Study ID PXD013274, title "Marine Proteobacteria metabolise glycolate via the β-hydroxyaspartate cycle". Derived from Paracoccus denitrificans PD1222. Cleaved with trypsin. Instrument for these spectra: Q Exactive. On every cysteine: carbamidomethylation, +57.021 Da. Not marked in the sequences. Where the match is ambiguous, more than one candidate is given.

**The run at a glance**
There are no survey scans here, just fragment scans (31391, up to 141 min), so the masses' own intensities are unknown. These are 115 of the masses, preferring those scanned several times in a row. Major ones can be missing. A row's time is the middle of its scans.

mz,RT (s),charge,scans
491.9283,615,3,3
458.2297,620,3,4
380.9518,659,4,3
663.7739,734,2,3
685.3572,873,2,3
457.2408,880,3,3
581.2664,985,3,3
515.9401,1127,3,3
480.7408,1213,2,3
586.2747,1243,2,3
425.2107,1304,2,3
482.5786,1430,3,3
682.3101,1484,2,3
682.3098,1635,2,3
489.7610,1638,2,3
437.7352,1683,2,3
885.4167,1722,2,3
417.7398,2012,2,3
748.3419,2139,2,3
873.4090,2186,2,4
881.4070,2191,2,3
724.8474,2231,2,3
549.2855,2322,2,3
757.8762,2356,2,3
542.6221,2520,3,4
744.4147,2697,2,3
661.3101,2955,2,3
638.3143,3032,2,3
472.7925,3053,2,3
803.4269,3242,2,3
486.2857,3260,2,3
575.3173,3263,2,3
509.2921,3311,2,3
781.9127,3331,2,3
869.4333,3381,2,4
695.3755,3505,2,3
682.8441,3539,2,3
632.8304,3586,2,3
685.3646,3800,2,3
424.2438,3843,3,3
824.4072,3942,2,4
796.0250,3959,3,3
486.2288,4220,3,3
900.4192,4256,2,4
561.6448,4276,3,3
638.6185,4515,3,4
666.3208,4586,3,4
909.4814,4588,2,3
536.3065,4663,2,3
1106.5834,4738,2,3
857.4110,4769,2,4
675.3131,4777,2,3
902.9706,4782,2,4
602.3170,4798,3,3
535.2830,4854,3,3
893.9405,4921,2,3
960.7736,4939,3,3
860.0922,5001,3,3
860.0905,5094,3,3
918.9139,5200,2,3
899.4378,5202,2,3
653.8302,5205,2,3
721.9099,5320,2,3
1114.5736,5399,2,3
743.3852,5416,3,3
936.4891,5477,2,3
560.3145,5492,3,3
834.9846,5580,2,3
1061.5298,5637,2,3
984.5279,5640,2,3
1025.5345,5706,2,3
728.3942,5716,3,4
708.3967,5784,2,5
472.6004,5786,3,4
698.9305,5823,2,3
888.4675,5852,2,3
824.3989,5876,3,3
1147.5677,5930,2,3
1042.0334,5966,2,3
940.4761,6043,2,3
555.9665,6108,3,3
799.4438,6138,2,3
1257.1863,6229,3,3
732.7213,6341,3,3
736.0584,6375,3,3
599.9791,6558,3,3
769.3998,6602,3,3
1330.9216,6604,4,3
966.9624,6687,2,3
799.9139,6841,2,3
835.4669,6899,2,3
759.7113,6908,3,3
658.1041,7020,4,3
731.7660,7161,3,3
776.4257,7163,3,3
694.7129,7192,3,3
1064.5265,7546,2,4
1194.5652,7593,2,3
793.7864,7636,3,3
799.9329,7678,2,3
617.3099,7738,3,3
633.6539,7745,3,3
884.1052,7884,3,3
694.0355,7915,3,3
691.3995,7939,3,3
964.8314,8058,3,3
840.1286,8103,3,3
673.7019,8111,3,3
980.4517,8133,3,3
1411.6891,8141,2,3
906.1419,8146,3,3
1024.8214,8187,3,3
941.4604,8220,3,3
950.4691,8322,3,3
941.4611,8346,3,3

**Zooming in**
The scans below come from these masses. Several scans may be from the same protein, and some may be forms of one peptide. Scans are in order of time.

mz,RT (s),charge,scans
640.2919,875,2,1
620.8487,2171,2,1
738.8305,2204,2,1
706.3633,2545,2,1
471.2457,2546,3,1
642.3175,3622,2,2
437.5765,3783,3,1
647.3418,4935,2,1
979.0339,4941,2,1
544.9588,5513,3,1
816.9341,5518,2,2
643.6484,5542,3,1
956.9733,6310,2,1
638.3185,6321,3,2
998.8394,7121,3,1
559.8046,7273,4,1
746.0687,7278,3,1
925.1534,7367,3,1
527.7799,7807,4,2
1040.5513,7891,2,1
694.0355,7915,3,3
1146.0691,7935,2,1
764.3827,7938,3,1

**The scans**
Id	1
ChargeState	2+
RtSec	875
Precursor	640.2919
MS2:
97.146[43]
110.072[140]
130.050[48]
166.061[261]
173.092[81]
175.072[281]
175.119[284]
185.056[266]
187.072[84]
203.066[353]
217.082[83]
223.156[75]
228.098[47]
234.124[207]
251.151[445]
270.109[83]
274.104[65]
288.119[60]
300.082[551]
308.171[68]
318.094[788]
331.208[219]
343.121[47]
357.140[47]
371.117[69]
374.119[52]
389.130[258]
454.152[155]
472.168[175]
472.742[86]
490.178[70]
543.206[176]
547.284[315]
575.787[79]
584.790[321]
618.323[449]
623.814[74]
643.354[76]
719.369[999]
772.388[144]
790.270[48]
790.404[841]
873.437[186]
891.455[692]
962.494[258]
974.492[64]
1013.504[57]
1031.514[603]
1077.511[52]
What each peak is: {"y1 +R": 175.12, "y3 +GV": 331.21, "y5 +SE": 547.28, "y6 +A": 618.32, "y7 +T": 719.37, "y8 +A": 790.40, "y9 +T": 891.46, "y10 +A": 962.49, "y11 +D": 1077.51, "b2 +DS": 203.07, "b3 +D": 318.09, "b4 +A": 389.13, "b5 +T": 490.18, "y8-H2O": 772.39, "y9-H2O": 873.44, "y10-H2O++": 472.74, "b2-H2O": 185.06, "b3-H2O": 300.08, "b4-H2O": 371.12, "b5-H2O": 472.17, "b6-H2O": 543.21, "a2": 175.07, "internal-AT": 173.09, "internal-DA": 187.07, "internal-SE": 217.08, "internal-DAT-H2O": 270.11, "internal-SDA": 274.10, "internal-DAT": 288.12}
Rank 1: DSDATATASEGVR
Posterior probability: 99%
Competing matches: -

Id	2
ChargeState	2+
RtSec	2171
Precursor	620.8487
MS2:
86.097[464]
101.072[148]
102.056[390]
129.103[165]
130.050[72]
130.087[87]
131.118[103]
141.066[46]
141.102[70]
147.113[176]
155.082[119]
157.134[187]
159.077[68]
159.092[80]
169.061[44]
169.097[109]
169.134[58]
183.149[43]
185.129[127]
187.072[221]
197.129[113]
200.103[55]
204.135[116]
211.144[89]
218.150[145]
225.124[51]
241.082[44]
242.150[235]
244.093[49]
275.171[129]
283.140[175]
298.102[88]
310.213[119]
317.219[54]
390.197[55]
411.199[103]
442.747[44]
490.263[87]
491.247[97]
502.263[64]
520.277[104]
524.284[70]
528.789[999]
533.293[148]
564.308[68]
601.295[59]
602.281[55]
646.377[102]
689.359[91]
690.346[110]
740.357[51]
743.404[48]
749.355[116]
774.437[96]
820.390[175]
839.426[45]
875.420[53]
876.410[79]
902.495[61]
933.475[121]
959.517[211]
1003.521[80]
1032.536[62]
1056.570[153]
What each peak is: {"y1 +K": 147.11, "y2 +A": 218.15, "y3 +V": 317.22, "y5 +SE": 533.29, "y6 +I": 646.38, "y7 +Q": 774.44, "y8 +Q": 902.50, "y9 +G": 959.52, "y10 +P": 1056.57, "y10++": 528.79, "y11++ +A": 564.31, "b2 +IA": 185.13, "y1-H2O": 129.10, "y1-NH3": 130.09, "y8-H2O++": 442.75, "y10-NH3++": 520.28, "a2": 157.13, "internal-AP-CO": 141.10, "internal-PG": 155.08, "internal-AP": 169.10, "internal-PGQ": 283.14, "internal-PGQQ": 411.20, "internal-PGQQI": 524.28, "immonium L/I": 86.10, "immonium Q": 101.07, "immonium E": 102.06}
Rank 1: IAPGQQISEVAK
Posterior probability: 99%
Competing matches: -
Further peaks fit a co-eluting peptide: LQWDQGEEGEAQTNAGK, charge 3, m/z 620.95; its peaks: y2 204.14, b2 242.15, y3 275.17, y5 490.26, y7 689.36, y9 875.42

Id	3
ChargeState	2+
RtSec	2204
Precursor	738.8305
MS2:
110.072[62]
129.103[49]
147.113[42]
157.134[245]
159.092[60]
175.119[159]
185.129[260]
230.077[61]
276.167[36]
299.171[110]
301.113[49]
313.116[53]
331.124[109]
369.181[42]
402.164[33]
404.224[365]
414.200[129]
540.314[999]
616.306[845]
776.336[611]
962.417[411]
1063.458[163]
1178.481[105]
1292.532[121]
What each peak is: {"y1 +R": 175.12, "y2 +T": 276.17, "y4 +GA": 404.22, "y6 +PD": 616.31, "y7 +C": 776.34, "y8 +W": 962.42, "y9 +T": 1063.46, "y10 +D": 1178.48, "y11 +N": 1292.53, "b2 +LA": 185.13, "b3 +N": 299.17, "b4 +D": 414.20, "a2": 157.13, "internal-ND": 230.08, "internal-AND": 301.11, "internal-NDT-H2O": 313.12, "internal-NDT": 331.12, "internal-ANDT": 402.16, "immonium W": 159.09}
Rank 1: LANDTWCPDGATR
Posterior probability: 99%
Competing matches: -

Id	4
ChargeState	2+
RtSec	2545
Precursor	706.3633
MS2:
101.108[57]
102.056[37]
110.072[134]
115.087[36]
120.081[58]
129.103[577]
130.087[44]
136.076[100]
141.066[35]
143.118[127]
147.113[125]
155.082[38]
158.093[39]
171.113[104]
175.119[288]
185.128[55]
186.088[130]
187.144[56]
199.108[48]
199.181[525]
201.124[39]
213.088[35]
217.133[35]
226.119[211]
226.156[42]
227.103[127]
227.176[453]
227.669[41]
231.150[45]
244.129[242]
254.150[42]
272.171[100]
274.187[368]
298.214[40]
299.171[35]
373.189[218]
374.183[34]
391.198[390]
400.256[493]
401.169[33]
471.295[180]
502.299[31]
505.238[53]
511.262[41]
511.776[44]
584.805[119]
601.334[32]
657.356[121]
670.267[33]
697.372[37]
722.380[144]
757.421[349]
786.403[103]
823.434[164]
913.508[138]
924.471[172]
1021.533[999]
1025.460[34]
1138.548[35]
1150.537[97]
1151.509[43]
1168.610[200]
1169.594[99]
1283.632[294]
What each peak is: {"y1 +R": 175.12, "y2 +V": 274.19, "y4 +VE": 502.30, "y6 +GY": 722.38, "y7 +T": 823.43, "y8 +T": 924.47, "y9 +P": 1021.53, "y9++": 511.26, "y10 +F": 1168.61, "y10++": 584.81, "y11 +D": 1283.63, "b2 +KD": 244.13, "b3 +F": 391.20, "b7++": 374.18, "b10 +YVE": 1138.55, "y1-NH3": 158.09, "b2-H2O": 226.12, "b2-NH3": 227.10, "b3-H2O": 373.19, "a1": 101.11, "precursor-H2O++": 697.37, "internal-PT-CO": 171.11, "internal-PT": 199.11, "immonium E": 102.06, "immonium F": 120.08, "immonium Y": 136.08}
Rank 1: KDFPTTGYVEVR
Posterior probability: 99%
Competing matches: -

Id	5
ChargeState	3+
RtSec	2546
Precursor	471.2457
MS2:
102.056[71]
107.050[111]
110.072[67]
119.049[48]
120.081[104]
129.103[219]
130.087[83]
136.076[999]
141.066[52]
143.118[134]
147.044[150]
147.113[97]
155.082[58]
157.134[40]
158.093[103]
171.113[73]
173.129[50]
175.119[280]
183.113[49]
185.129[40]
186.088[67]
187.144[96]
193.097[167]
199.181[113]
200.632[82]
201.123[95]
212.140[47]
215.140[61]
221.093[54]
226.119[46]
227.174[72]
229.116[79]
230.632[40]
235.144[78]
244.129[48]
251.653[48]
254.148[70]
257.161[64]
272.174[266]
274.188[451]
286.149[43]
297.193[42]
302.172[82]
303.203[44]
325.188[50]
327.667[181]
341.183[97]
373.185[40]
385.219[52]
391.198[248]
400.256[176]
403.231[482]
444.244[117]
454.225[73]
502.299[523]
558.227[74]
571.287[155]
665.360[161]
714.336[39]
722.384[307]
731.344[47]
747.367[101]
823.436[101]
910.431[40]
Same neutral mass as scan 4, at another charge and at about the same time. The peaks in common include scan 4's b2, b3, y1, y2, y4, y6 and y7.
What each peak is: {"y1 +R": 175.12, "y2 +V": 274.19, "y3 +E": 403.23, "y4 +V": 502.30, "y4++": 251.65, "y5 +Y": 665.36, "y6 +G": 722.38, "y7 +T": 823.44, "y9+++ +PT": 341.18, "b2 +KD": 244.13, "b3 +F": 391.20, "b7": 747.37, "b8 +Y": 910.43, "y1-NH3": 158.09, "y2-NH3": 257.16, "y3-H2O": 385.22, "y8-NH3++": 454.23, "b2-H2O": 226.12, "b3-H2O": 373.19, "b5-H2O": 571.29, "b5-H2O++": 286.15, "internal-GY-CO": 193.10, "internal-GY": 221.09, "immonium E": 102.06, "immonium F": 120.08, "immonium Y": 136.08}
Rank 1: KDFPTTGYVEVR
Posterior probability: 99%
Competing matches: -

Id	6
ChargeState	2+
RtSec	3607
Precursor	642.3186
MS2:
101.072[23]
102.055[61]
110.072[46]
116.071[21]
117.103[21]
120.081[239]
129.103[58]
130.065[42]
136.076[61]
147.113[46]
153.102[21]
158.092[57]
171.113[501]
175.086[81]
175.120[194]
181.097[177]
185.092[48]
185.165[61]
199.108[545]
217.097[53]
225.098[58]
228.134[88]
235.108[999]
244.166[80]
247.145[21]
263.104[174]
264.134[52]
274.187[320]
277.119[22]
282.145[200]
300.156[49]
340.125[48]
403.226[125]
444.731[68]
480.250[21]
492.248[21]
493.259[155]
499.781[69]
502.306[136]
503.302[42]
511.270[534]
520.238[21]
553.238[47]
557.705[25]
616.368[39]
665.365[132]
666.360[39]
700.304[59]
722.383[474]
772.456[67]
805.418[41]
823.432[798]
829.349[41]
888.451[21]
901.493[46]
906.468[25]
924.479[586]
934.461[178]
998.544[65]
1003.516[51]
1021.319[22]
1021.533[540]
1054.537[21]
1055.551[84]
Compared with scan 4, this peptide measures about 128.09 Da lighter. Recurring here: that scan's y1, y2, y6, y7, y8, y9 and y9++. Moved by the same mass: that scan's b3 to 263.10 (b2 here).
What each peak is: {"y1 +R": 175.12, "y2 +V": 274.19, "y3 +E": 403.23, "y5 +YV": 665.37, "y6 +G": 722.38, "y7 +T": 823.43, "y8 +T": 924.48, "y9 +P": 1021.53, "y9++": 511.27, "b2 +DF": 263.10, "y1-NH3": 158.09, "y7-H2O": 805.42, "y8-H2O": 906.47, "y9-H2O": 1003.52, "a2": 235.11, "internal-PT-CO": 171.11, "internal-PT-H2O": 181.10, "internal-PT": 199.11, "internal-PTT-H2O": 282.15, "internal-PTT": 300.16, "internal-PTTGY": 520.24, "immonium E": 102.06, "immonium F": 120.08, "immonium Y": 136.08}
Rank 1: DFPTTGYVEVR
Posterior probability: 99%
Competing matches: -

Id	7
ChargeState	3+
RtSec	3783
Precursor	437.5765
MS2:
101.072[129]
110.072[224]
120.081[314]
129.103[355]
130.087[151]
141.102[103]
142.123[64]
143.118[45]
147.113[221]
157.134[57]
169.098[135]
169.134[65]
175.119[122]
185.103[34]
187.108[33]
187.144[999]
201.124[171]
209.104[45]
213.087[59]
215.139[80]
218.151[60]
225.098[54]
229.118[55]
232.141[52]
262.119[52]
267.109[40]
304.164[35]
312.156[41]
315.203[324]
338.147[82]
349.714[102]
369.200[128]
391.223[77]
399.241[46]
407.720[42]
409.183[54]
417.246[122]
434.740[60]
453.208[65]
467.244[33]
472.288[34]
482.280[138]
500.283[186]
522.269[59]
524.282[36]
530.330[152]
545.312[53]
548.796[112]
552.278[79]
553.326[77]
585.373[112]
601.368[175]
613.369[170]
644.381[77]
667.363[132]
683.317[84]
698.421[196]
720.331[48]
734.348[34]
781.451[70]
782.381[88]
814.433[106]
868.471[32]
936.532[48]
What each peak is: {"y1 +K": 147.11, "y2 +A": 218.15, "y3 +P": 315.20, "y5 +MV": 545.31, "y6 +V": 644.38, "y7++ +H": 391.22, "y8 +S": 868.47, "y8++": 434.74, "y10++ +DL": 548.80, "b2 +TI": 215.14, "y1-H2O": 129.10, "y1-NH3": 130.09, "y2-NH3": 201.12, "y9-H2O++": 482.28, "b3-H2O": 312.16, "a2": 187.14, "internal-DLSH": 453.21, "internal-HVMV": 467.24, "immonium H": 110.07}
Rank 1: TIDLSHVMVPAK
Posterior probability: 99%
Competing matches: -
Further peaks fit a co-eluting peptide: LAEHAPDVVFNALHGR, charge 4, m/z 437.23; its peaks: y1 175.12, y2 232.14, y3 369.20, b5 522.27, y6 667.36, b7 734.35, y7 814.43

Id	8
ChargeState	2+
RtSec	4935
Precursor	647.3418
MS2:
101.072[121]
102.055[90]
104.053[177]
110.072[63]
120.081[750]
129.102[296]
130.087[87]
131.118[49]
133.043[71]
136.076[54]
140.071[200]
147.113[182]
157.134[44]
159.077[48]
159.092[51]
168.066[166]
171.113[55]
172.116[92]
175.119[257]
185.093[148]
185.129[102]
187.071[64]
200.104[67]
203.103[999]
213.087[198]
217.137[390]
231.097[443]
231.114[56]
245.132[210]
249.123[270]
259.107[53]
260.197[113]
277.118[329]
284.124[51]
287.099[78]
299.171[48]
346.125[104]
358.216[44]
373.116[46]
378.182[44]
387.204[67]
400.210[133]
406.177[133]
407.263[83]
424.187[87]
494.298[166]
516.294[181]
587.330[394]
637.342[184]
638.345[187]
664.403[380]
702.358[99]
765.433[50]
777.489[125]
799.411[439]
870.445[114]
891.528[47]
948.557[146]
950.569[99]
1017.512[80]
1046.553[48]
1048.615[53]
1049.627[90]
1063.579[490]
What each peak is: {"y1 +K": 147.11, "y2 +L": 260.20, "y3 +F": 407.26, "y4 +S": 494.30, "y6 +GL": 664.40, "y7 +L": 777.49, "y8 +N": 891.53, "y9 +G": 948.56, "y10 +D": 1063.58, "b2 +TE": 231.10, "b3 +D": 346.13, "y1-H2O": 129.10, "y1-NH3": 130.09, "y10-NH3": 1046.55, "b2-H2O": 213.09, "a2": 203.10, "internal-LG": 171.11, "internal-DGN": 287.10, "immonium E": 102.06, "immonium F": 120.08}
Rank 1: TEDGNLGLSFLK
Posterior probability: 90%
Competing matches: -
Further peaks fit a co-eluting peptide: EFFAPDAPPFR, charge 2, m/z 647.32; its peaks: y1 175.12, b2 277.12, b3 424.19, y4 516.29, y5 587.33, y6 702.36, y7 799.41, y8 870.45, y9 1017.51

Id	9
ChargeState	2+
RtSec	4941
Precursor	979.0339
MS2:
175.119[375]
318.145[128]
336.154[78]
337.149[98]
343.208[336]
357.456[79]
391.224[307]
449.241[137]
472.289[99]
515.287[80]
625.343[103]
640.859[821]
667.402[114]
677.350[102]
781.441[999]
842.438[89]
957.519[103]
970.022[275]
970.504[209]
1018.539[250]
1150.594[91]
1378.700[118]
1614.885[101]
What each peak is: {"y1 +R": 175.12, "y3 +PA": 343.21, "y6 +PAR": 667.40, "y7 +N": 781.44, "y12++": 640.86, "b3 +FST": 336.15, "b4 +L": 449.24, "b6 +ID": 677.35, "y11-NH3": 1150.59, "y13-NH3": 1378.70, "b3-H2O": 318.15, "precursor-H2O++": 970.02, "precursor-NH3++": 970.50}
Rank 1: FSTLIDITAVDNPARPAR
Posterior probability: 90%
Competing matches: -

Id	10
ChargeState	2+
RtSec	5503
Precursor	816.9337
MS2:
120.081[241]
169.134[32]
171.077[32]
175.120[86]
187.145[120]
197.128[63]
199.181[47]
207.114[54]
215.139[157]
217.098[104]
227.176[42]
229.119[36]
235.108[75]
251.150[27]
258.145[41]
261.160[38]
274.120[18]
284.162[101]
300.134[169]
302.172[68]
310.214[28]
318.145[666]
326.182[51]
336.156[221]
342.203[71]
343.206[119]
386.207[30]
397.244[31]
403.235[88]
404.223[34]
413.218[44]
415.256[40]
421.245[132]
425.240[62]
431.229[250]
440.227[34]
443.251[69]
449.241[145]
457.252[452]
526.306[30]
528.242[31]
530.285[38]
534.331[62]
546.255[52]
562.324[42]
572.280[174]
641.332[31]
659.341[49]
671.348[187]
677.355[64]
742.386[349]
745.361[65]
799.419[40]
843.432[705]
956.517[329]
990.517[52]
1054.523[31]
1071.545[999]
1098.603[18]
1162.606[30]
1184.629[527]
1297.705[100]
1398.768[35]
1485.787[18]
Compared with scan 9, the neutral mass is about 324.20 Da lighter. Shared peaks include that scan's b3, b4, b6, y1 and y3. Shifted by that mass: scan 9's y7 to 457.25 (y4 here).
What each peak is: {"y1 +R": 175.12, "y3 +PA": 343.21, "y4 +N": 457.25, "y5 +D": 572.28, "y6 +V": 671.35, "y7 +A": 742.39, "y8 +T": 843.43, "y9 +I": 956.52, "y10 +D": 1071.55, "y11 +I": 1184.63, "y12 +L": 1297.71, "y13 +T": 1398.77, "y14 +S": 1485.79, "b2 +FS": 235.11, "b3 +T": 336.16, "b4 +L": 449.24, "b5 +I": 562.32, "b6 +D": 677.36, "y3-NH3": 326.18, "y4-NH3": 440.23, "y8-H2O++": 413.22, "y10-NH3": 1054.52, "b2-H2O": 217.10, "b3-H2O": 318.15, "b4-H2O": 431.23, "b6-H2O": 659.34, "a2": 207.11, "a4": 421.25, "a5": 534.33, "internal-TL-CO": 187.15, "internal-TL-H2O": 197.13, "internal-LI-CO": 199.18, "internal-TL": 215.14, "internal-LI": 227.18, "internal-ID": 229.12, "internal-STL-H2O": 284.16, "internal-STL": 302.17, "internal-LID": 342.20, "internal-STLI": 415.26, "internal-TLID": 443.25, "immonium F": 120.08}
Rank 1: FSTLIDITAVDNPAR
Posterior probability: 99%
Competing matches: -

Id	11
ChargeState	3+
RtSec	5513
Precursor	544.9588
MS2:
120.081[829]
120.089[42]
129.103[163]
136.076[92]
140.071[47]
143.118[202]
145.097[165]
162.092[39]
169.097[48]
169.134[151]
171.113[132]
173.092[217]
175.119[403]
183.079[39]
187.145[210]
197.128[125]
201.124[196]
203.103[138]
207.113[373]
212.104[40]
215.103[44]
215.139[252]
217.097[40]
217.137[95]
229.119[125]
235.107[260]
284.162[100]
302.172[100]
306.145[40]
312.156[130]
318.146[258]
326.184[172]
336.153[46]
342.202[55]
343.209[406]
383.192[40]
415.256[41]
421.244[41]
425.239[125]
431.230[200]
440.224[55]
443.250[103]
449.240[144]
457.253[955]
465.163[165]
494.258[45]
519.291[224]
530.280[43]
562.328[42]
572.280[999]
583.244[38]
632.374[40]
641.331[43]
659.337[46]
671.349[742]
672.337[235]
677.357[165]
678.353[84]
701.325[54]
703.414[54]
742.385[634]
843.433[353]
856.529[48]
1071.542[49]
Same neutral mass as scan 10, in a different charge state and at about the same time. Recurring here: scan 10's y1, y3, y4, y5, y6, y7, y8 and y10.
What each peak is: {"y1 +R": 175.12, "y3 +PA": 343.21, "y4 +N": 457.25, "y5 +D": 572.28, "y6 +V": 671.35, "y7 +A": 742.39, "y8 +T": 843.43, "y10 +DI": 1071.54, "b2 +FS": 235.11, "b3 +T": 336.15, "b4 +L": 449.24, "b5 +I": 562.33, "b6 +D": 677.36, "y3-NH3": 326.18, "y4-NH3": 440.22, "b2-H2O": 217.10, "b3-H2O": 318.15, "b4-H2O": 431.23, "b6-H2O": 659.34, "a2": 207.11, "a4": 421.24, "internal-AV-CO": 143.12, "internal-TA-CO": 145.10, "internal-PA": 169.10, "internal-AV": 171.11, "internal-TA": 173.09, "internal-TL-CO": 187.15, "internal-TL-H2O": 197.13, "internal-ID-CO": 201.12, "internal-NP": 212.10, "internal-VD": 215.10, "internal-TL": 215.14, "internal-ID": 229.12, "internal-STL-H2O": 284.16, "internal-STL": 302.17, "internal-LID": 342.20, "internal-STLI": 415.26, "internal-TLID": 443.25, "immonium F": 120.08}
Rank 1: FSTLIDITAVDNPAR
Posterior probability: 99%
Competing matches: -

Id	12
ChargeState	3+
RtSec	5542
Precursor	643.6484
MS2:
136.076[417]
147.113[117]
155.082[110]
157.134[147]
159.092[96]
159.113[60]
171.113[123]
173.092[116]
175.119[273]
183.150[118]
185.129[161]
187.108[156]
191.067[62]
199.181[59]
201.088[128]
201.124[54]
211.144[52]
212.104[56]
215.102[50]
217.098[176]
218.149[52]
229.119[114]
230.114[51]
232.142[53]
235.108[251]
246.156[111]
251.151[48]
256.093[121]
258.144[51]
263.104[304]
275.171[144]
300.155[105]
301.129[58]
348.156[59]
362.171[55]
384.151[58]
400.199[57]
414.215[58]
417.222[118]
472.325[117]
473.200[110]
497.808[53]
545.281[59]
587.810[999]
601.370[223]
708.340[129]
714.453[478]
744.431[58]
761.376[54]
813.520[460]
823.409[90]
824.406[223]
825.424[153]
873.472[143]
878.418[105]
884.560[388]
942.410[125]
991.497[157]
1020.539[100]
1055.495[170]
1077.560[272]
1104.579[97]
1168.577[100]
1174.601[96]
What each peak is: {"y1 +R": 175.12, "y3 +NQ": 417.22, "y4 +Q": 545.28, "y5 +Y": 708.34, "y7 +SM(ox)": 942.41, "y8 +L": 1055.50, "y9 +L": 1168.58, "b2 +FD": 263.10, "b3 +V": 362.17, "y3-NH3": 400.20, "y7-CH4SO": 878.42, "y8-CH4SO": 991.50, "y9-CH4SO": 1104.58, "a2": 235.11, "internal-YHL": 414.22, "immonium Y": 136.08}
Rank 1: FDVVYHLLSM(ox)YQNQR
Posterior probability: 99%
Competing matches: -

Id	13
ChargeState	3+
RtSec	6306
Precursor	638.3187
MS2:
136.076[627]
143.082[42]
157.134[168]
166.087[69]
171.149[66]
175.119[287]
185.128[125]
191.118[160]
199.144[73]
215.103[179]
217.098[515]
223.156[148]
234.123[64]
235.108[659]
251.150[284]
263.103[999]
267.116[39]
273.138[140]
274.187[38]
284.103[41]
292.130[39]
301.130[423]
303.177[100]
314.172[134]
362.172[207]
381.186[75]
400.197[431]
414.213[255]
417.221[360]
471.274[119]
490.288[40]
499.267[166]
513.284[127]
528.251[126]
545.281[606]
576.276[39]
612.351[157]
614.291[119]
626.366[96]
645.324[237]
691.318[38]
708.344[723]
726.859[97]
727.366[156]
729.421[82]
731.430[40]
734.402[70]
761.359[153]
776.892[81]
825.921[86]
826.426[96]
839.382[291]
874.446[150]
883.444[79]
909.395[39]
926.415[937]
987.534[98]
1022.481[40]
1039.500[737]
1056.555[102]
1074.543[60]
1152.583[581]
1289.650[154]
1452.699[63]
Relative to scan 12, this peptide measures about 15.99 Da lighter. Shared peaks include that scan's b2, b3, y1, y3, y4 and y5. Shifted by that mass: that scan's y7 to 926.42, y8 to 1039.50, y9 to 1152.58.
What each peak is: {"y1 +R": 175.12, "y2 +Q": 303.18, "y3 +N": 417.22, "y4 +Q": 545.28, "y4++": 273.14, "y5 +Y": 708.34, "y6 +M": 839.38, "y7 +S": 926.42, "y8 +L": 1039.50, "y9 +L": 1152.58, "y10 +H": 1289.65, "y10++": 645.32, "y11 +Y": 1452.70, "y11++": 726.86, "y13++ +VV": 825.92, "y14++ +D": 883.44, "b2 +FD": 263.10, "b3 +V": 362.17, "b6 +VYH": 761.36, "b6++": 381.19, "b7 +L": 874.45, "b8 +L": 987.53, "b9 +S": 1074.54, "y3-NH3": 400.20, "y4-NH3": 528.25, "y5-NH3": 691.32, "y7-NH3": 909.40, "y8-NH3": 1022.48, "b9-H2O": 1056.56, "a2": 235.11, "internal-VV-CO": 171.15, "internal-VV": 199.14, "internal-DV": 215.10, "internal-HL-CO": 223.16, "internal-HL": 251.15, "internal-YQ": 292.13, "internal-YH": 301.13, "internal-DVV": 314.17, "internal-YHL": 414.21, "internal-VVYH": 499.27, "internal-VYHL": 513.28, "immonium Y": 136.08, "y11++ isotope": 727.37, "y13++ isotope": 826.43}
Rank 1: FDVVYHLLSMYQNQR
Posterior probability: 99%
Competing matches: -

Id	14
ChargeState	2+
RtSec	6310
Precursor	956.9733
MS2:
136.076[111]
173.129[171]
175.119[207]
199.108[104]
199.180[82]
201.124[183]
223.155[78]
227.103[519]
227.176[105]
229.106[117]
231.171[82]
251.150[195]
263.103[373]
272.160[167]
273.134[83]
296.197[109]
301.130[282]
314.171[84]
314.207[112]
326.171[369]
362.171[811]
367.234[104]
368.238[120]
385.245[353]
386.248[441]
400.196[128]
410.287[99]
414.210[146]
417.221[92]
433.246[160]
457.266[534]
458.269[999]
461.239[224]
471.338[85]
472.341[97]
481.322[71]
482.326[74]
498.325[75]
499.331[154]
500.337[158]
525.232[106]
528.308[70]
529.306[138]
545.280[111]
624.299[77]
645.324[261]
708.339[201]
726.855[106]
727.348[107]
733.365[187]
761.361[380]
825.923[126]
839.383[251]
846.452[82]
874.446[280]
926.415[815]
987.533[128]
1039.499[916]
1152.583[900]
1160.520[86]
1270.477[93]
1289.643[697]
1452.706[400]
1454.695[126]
Same neutral mass as scan 13, in a different charge state and at about the same time. The peaks in common include scan 13's y7, y8, y9, y10, y10++, y11, y11++ and y13++.
What each peak is: {"y1 +R": 175.12, "y3 +NQ": 417.22, "y4 +Q": 545.28, "y5 +Y": 708.34, "y6 +M": 839.38, "y7 +S": 926.42, "y8 +L": 1039.50, "y9 +L": 1152.58, "y10 +H": 1289.64, "y10++": 645.32, "y11 +Y": 1452.71, "y11++": 726.86, "y13++ +VV": 825.92, "b2 +FD": 263.10, "b3 +V": 362.17, "b4 +V": 461.24, "b5 +Y": 624.30, "b6 +H": 761.36, "b7 +L": 874.45, "b8 +L": 987.53, "y3-NH3": 400.20, "a4": 433.25, "a6": 733.37, "a7": 846.45, "internal-LS-CO": 173.13, "internal-LL-CO": 199.18, "internal-LS": 201.12, "internal-HL-CO": 223.16, "internal-LL": 227.18, "internal-HL": 251.15, "internal-YH-CO": 273.13, "internal-LLS-H2O": 296.20, "internal-YH": 301.13, "internal-DVV": 314.17, "internal-LLS": 314.21, "immonium Y": 136.08}
Rank 1: FDVVYHLLSMYQNQR
Posterior probability: 99%
Competing matches: -

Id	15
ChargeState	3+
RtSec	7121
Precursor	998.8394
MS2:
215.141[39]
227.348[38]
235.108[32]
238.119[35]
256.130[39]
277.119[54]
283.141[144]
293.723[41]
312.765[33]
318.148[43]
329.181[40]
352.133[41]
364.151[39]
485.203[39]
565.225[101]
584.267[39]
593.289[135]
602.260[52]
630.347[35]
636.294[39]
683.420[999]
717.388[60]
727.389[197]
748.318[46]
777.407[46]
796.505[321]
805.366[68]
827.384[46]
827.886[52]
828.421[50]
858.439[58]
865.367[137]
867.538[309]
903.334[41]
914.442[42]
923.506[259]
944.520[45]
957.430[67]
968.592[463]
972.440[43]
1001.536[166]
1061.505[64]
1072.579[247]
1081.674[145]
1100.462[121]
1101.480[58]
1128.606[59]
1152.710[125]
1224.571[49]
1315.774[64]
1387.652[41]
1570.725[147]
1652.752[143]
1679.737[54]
What each peak is: {"y6": 683.42, "y7 +I": 796.51, "y8 +A": 867.54, "y9 +T": 968.59, "y10 +L": 1081.67, "y11 +A": 1152.71, "y12 +Y": 1315.77, "b7": 777.41, "b15": 1679.74, "b17++ +YA": 957.43, "b23-H2O++": 1224.57, "internal-LT": 215.14, "internal-YA": 235.11, "internal-PGQ": 283.14, "internal-EYA": 364.15, "internal-PCVHV": 593.29}
Rank 1: ALPCVHVPDPDADYEYALTAIPGQLIR
Posterior probability: 90%
Competing matches: -

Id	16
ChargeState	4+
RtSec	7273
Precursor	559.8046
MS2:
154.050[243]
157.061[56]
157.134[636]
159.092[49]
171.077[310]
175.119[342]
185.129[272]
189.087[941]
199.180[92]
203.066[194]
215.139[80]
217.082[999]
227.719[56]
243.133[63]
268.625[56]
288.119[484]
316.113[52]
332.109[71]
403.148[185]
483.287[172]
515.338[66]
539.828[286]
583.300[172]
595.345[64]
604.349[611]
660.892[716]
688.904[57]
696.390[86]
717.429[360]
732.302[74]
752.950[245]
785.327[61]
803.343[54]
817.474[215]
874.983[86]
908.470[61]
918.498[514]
What each peak is: {"y1 +R": 175.12, "y4 +ALR": 515.34, "y8++": 483.29, "y9++ +L": 539.83, "y10++ +E": 604.35, "y11++ +L": 660.89, "y12++ +L": 717.43, "y13++ +A": 752.95, "y14++ +E": 817.47, "y15++ +D": 874.98, "y16++ +S": 918.50, "b2 +SE": 217.08, "b3 +A": 288.12, "b7": 732.30, "b8 +A": 803.34, "y10-H2O++": 595.35, "b8-H2O": 785.33, "a2": 189.09, "internal-AL-CO": 157.13, "internal-AL": 185.13, "internal-SD": 203.07, "internal-LE-CO": 215.14, "internal-LE": 243.13, "internal-DEA": 316.11, "internal-SDE": 332.11, "internal-SDEA": 403.15}
Rank 1: SEALSDEALLELAEHIALRR
Posterior probability: 99%
Competing matches: -

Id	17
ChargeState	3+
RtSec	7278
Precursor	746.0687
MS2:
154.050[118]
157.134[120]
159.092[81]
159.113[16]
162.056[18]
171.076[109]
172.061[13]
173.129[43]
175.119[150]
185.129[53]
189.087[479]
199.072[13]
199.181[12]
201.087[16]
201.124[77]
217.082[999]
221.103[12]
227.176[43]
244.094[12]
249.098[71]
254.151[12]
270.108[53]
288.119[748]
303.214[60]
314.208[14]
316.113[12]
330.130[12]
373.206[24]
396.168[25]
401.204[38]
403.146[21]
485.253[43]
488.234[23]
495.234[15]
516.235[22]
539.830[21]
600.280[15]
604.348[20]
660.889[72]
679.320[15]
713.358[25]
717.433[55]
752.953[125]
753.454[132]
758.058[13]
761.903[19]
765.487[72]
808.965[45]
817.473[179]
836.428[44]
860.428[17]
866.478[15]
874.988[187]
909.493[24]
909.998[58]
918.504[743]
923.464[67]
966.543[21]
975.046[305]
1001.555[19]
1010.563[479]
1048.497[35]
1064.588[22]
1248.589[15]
Same neutral mass as scan 16, at another charge and at about the same time. Shared peaks include scan 16's y9++, y10++, y11++, y12++, y13++, y14++, y15++ and y16++.
What each peak is: {"y1 +R": 175.12, "y6": 765.49, "y9++ +LAE": 539.83, "y10++ +E": 604.35, "y11++ +L": 660.89, "y12++ +L": 717.43, "y13++ +A": 752.95, "y14++ +E": 817.47, "y15++ +D": 874.99, "y16++ +S": 918.50, "y17++ +L": 975.05, "y18++ +A": 1010.56, "b2 +SE": 217.08, "b3 +A": 288.12, "b4 +L": 401.20, "b5 +S": 488.23, "y14-NH3++": 808.97, "y15-NH3++": 866.48, "y16-H2O++": 909.49, "y16-NH3++": 910.00, "y18-H2O++": 1001.56, "b2-H2O": 199.07, "b3-H2O": 270.11, "a2": 189.09, "a4": 373.21, "internal-AL-CO": 157.13, "internal-LS-CO": 173.13, "internal-AL": 185.13, "internal-LL-CO": 199.18, "internal-EA": 201.09, "internal-LS": 201.12, "internal-LL": 227.18, "internal-DEA": 316.11, "internal-SDEA": 403.15, "y13++ isotope": 753.45}
Rank 1: SEALSDEALLELAEHIALRR
Posterior probability: 99%
Competing matches: -

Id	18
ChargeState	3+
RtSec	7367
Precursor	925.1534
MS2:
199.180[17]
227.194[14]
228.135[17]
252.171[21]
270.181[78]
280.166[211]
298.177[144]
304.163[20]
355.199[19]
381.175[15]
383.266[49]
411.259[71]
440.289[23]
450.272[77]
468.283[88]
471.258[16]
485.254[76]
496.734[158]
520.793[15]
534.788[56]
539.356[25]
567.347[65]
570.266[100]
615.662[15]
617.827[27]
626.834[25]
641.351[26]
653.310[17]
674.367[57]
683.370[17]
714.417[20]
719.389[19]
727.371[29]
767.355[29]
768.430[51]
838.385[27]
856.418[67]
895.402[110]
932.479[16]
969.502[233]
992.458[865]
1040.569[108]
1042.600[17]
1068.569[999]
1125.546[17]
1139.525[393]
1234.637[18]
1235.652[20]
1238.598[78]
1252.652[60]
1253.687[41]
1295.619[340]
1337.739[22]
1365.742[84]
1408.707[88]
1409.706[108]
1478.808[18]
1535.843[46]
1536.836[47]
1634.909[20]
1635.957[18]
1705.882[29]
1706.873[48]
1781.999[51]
What each peak is: {"y2 +ER": 304.16, "y4 +WY": 653.31, "y5 +N": 767.36, "y6 +A": 838.39, "y7 +G": 895.40, "y8 +P": 992.46, "y8++": 496.73, "y9 +F": 1139.53, "y9++": 570.27, "y10 +V": 1238.60, "y11 +G": 1295.62, "y12 +I": 1408.71, "y15 +PSL": 1705.88, "b2 +VQ": 228.14, "b6": 727.37, "b7 +E": 856.42, "b8 +L": 969.50, "b8++": 485.25, "b9 +V": 1068.57, "b9++": 534.79, "b11 +PS": 1252.65, "b11++": 626.83, "b12 +L": 1365.74, "b12++": 683.37, "b13 +I": 1478.81, "b14 +G": 1535.84, "b14++": 768.43, "b15 +V": 1634.91, "b16 +F": 1782.00, "b22++": 1235.65, "b11-H2O": 1234.64, "b11-H2O++": 617.83, "b12-H2O++": 674.37, "a9": 1040.57, "a12": 1337.74, "internal-IGV": 270.18, "internal-PSL-H2O": 280.17, "internal-PSL": 298.18, "internal-LIGV": 383.27, "internal-PSLI": 411.26, "internal-PSLIG": 468.28, "internal-PSLIGV": 567.35, "y12 isotope": 1409.71, "b14 isotope": 1536.84, "y15 isotope": 1706.87}
Rank 1: VQVREDELVPSLIGVFPGANWYER
Posterior probability: 99%
Competing matches: -

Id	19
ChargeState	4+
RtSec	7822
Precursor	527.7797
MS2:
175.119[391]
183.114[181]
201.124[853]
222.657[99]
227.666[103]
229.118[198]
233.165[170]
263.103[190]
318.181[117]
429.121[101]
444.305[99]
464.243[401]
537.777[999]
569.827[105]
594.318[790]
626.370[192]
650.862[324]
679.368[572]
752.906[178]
What each peak is: {"y1 +R": 175.12, "y3 +LR": 444.31, "y3++": 222.66, "y8++": 464.24, "y9++ +F": 537.78, "y10++ +L": 594.32, "y11++ +I": 650.86, "y12++ +G": 679.37, "y13++ +F": 752.91, "b2 +EV": 229.12, "a2": 201.12, "internal-FD": 263.10, "internal-LFG": 318.18}
Rank 1: EVFDLFGILFSGHSDLRR
Posterior probability: 99%
Competing matches: -

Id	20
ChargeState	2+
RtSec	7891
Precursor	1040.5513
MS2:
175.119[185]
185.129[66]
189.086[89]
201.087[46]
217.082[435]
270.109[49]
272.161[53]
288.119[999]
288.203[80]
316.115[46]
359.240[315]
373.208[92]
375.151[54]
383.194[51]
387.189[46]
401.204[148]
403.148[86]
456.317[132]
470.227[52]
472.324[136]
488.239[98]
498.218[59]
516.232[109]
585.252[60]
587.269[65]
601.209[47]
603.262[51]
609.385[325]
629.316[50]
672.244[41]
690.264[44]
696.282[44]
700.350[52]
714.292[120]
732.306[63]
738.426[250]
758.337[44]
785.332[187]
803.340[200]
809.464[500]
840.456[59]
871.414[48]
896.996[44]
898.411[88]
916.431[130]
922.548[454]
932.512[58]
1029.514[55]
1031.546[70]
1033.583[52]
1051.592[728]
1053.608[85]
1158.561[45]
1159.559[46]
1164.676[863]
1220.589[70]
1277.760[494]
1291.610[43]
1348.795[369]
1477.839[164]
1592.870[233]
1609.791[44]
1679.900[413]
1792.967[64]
Relative to scan 17, the neutral mass is about 156.10 Da lighter. The peaks in common include scan 17's b2, b3, b4, b5 and y1. Moved by the same mass, divided by the ion's charge: that scan's y6 to 609.39 (y5 here), y16++ to 840.46 (y15++ here), y17++ to 897.00 (y16++ here), y18++ to 932.51 (y17++ here).
What each peak is: {"y1 +R": 175.12, "y2 +L": 288.20, "y3 +A": 359.24, "y4 +I": 472.32, "y5 +H": 609.39, "y6 +E": 738.43, "y7 +A": 809.46, "y8 +L": 922.55, "y9 +E": 1051.59, "y10 +L": 1164.68, "y11 +L": 1277.76, "y12 +A": 1348.80, "y13 +E": 1477.84, "y14 +D": 1592.87, "y15 +S": 1679.90, "y15++": 840.46, "y16++ +L": 897.00, "y17++ +A": 932.51, "b2 +SE": 217.08, "b3 +A": 288.12, "b4 +L": 401.20, "b5 +S": 488.24, "b6 +D": 603.26, "b7 +E": 732.31, "b8 +A": 803.34, "b9 +L": 916.43, "b10 +L": 1029.51, "b11 +E": 1158.56, "y9-H2O": 1033.58, "b3-H2O": 270.11, "b4-H2O": 383.19, "b5-H2O": 470.23, "b6-H2O": 585.25, "b7-H2O": 714.29, "b8-H2O": 785.33, "b9-H2O": 898.41, "a2": 189.09, "a4": 373.21, "precursor-H2O++": 1031.55, "internal-AL": 185.13, "internal-EA": 201.09, "internal-ALS": 272.16, "internal-DEA": 316.12, "internal-ALSD": 387.19, "internal-SDEA": 403.15, "b11 isotope": 1159.56}
Rank 1: SEALSDEALLELAEHIALR
Posterior probability: 99%
Competing matches: -

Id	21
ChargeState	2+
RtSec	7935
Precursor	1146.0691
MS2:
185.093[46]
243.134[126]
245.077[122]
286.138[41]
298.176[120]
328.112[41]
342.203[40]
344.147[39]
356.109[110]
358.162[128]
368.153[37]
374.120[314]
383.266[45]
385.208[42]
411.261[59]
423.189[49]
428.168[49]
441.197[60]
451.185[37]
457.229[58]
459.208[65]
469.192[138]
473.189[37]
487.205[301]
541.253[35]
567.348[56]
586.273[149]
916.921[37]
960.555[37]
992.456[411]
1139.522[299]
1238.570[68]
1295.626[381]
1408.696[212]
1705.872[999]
Relative to scan 18, the neutral mass is about 482.31 Da lighter. Recurring here: that scan's y8, y9, y11, y12 and y15.
What each peak is: {"y8": 992.46, "y9 +F": 1139.52, "y11 +GV": 1295.63, "y12 +I": 1408.70, "y15 +PSL": 1705.87, "b2 +ED": 245.08, "b3 +E": 374.12, "b4 +L": 487.21, "b5 +V": 586.27, "b3-H2O": 356.11, "b4-H2O": 469.19, "a4": 459.21, "internal-PS": 185.09, "internal-EL": 243.13, "internal-PSL": 298.18, "internal-ELV": 342.20, "internal-DEL": 358.16, "internal-LIGV": 383.27, "internal-PSLI": 411.26, "internal-DELV": 457.23, "internal-PSLIGV": 567.35}
Rank 1: EDELVPSLIGVFPGANWYER
Posterior probability: 90%
Competing matches: -

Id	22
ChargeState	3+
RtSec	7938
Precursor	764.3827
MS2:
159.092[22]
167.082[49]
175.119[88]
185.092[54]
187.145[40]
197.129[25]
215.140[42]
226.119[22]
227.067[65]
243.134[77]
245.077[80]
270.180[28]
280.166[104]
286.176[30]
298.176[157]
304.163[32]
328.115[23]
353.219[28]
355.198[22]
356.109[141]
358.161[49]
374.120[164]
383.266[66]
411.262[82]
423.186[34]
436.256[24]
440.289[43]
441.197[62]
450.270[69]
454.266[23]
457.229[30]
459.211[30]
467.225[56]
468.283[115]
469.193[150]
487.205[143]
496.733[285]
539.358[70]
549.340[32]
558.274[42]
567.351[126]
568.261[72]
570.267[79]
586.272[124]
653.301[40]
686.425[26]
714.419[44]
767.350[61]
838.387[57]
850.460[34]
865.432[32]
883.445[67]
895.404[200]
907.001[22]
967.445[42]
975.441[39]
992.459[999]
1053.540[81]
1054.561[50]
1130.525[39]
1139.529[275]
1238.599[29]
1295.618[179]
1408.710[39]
Same neutral mass as scan 21, at another charge and at about the same time. Recurring here: that scan's b2, b3, b4, b5, y8, y9, y11 and y12.
What each peak is: {"y1 +R": 175.12, "y2 +E": 304.16, "y3 +Y": 467.23, "y4 +W": 653.30, "y5 +N": 767.35, "y6 +A": 838.39, "y7 +G": 895.40, "y8 +P": 992.46, "y8++": 496.73, "y9 +F": 1139.53, "y9++": 570.27, "y10 +V": 1238.60, "y11 +G": 1295.62, "y12 +I": 1408.71, "b2 +ED": 245.08, "b3 +E": 374.12, "b4 +L": 487.21, "b5 +V": 586.27, "b8 +PSL": 883.45, "b10 +IG": 1053.54, "y8-NH3": 975.44, "b2-H2O": 227.07, "b3-H2O": 356.11, "b4-H2O": 469.19, "b5-H2O": 568.26, "b8-H2O": 865.43, "a4": 459.21, "a5": 558.27, "internal-PS-H2O": 167.08, "internal-PS": 185.09, "internal-VP": 197.13, "internal-EL-CO": 215.14, "internal-PGA": 226.12, "internal-EL": 243.13, "internal-IGV": 270.18, "internal-PSL-H2O": 280.17, "internal-PSL": 298.18, "internal-DEL": 358.16, "internal-LIGV": 383.27, "internal-PSLI": 411.26, "internal-DELV": 457.23, "internal-PSLIG": 468.28, "internal-PSLIGV": 567.35, "immonium W": 159.09}
Rank 1: EDELVPSLIGVFPGANWYER
Posterior probability: 99%
Competing matches: -

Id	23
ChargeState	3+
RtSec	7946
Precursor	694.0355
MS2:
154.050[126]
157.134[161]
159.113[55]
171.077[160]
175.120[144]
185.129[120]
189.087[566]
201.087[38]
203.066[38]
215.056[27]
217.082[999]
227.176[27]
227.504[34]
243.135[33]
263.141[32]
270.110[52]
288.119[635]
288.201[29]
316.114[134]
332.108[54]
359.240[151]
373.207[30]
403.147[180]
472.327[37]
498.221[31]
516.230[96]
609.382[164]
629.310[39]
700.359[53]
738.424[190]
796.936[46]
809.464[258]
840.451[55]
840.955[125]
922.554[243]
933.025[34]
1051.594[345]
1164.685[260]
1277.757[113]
Same neutral mass as scan 20, in a different charge state. Shared peaks include that scan's y5, y6, y7, y8, y9, y10, y11 and y15++.
What each peak is: {"y1 +R": 175.12, "y2 +L": 288.20, "y3 +A": 359.24, "y4 +I": 472.33, "y5 +H": 609.38, "y6 +E": 738.42, "y7 +A": 809.46, "y8 +L": 922.55, "y9 +E": 1051.59, "y10 +L": 1164.69, "y11 +L": 1277.76, "y14++ +DEA": 796.94, "y15++ +S": 840.45, "b2 +SE": 217.08, "b3 +A": 288.12, "b3-H2O": 270.11, "a2": 189.09, "internal-AL-CO": 157.13, "internal-AL": 185.13, "internal-EA": 201.09, "internal-SD": 203.07, "internal-LL": 227.18, "internal-LE": 243.14, "internal-DEA": 316.11, "internal-SDE": 332.11, "internal-SDEA": 403.15}
Rank 1: SEALSDEALLELAEHIALR
Posterior probability: 99%
Competing matches: -

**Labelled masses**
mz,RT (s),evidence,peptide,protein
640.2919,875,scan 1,DSDATATASEGVR,AIPR protein (A1B3T8)
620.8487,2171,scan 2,IAPGQQISEVAK,AIPR protein (A1B3T8)
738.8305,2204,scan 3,LANDTWCPDGATR,AIPR protein (A1B3T8)
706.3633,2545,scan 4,KDFPTTGYVEVR,nqo5
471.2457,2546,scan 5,KDFPTTGYVEVR,nqo5
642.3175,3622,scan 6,DFPTTGYVEVR,nqo5
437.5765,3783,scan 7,TIDLSHVMVPAK,AIPR protein (A1B3T8)
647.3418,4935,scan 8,TEDGNLGLSFLK,AIPR protein (A1B3T8)
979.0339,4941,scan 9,FSTLIDITAVDNPARPAR,nqo5
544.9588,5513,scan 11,FSTLIDITAVDNPAR,nqo5
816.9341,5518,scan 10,FSTLIDITAVDNPAR,nqo5
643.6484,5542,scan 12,FDVVYHLLSM(ox)YQNQR,nqo5
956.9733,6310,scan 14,FDVVYHLLSMYQNQR,nqo5
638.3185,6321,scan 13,FDVVYHLLSMYQNQR,nqo5
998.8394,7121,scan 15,ALPCVHVPDPDADYEYALTAIPGQLIR,AIPR protein (A1B3T8)
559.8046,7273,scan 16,SEALSDEALLELAEHIALRR,a variant or close relative of nqo5
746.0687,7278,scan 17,SEALSDEALLELAEHIALRR,a variant or close relative of nqo5
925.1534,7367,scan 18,VQVREDELVPSLIGVFPGANWYER,nqo5
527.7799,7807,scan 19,EVFDLFGILFSGHSDLRR,nqo5
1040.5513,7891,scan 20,SEALSDEALLELAEHIALR,a variant or close relative of nqo5
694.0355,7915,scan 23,SEALSDEALLELAEHIALR,a variant or close relative of nqo5
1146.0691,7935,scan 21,EDELVPSLIGVFPGANWYER,nqo5
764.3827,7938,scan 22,EDELVPSLIGVFPGANWYER,nqo5

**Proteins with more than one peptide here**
- Scans 1, 2, 3, 7, 8 and 15: 6 peptides of AIPR protein (Pden_2090, A1B3T8). These scans cover residues 99-111, 206-232, 291-302, 325-336, 383-395 and 564-575 of its 600 residues.
- Scans 4, 5, 6, 9, 10, 11, 12, 13, 14, 16, 17, 18, 19, 20, 21, 22 and 23: 10 peptides of NADH-quinone oxidoreductase chain 5 (nqo5, P29917) or of its close relatives.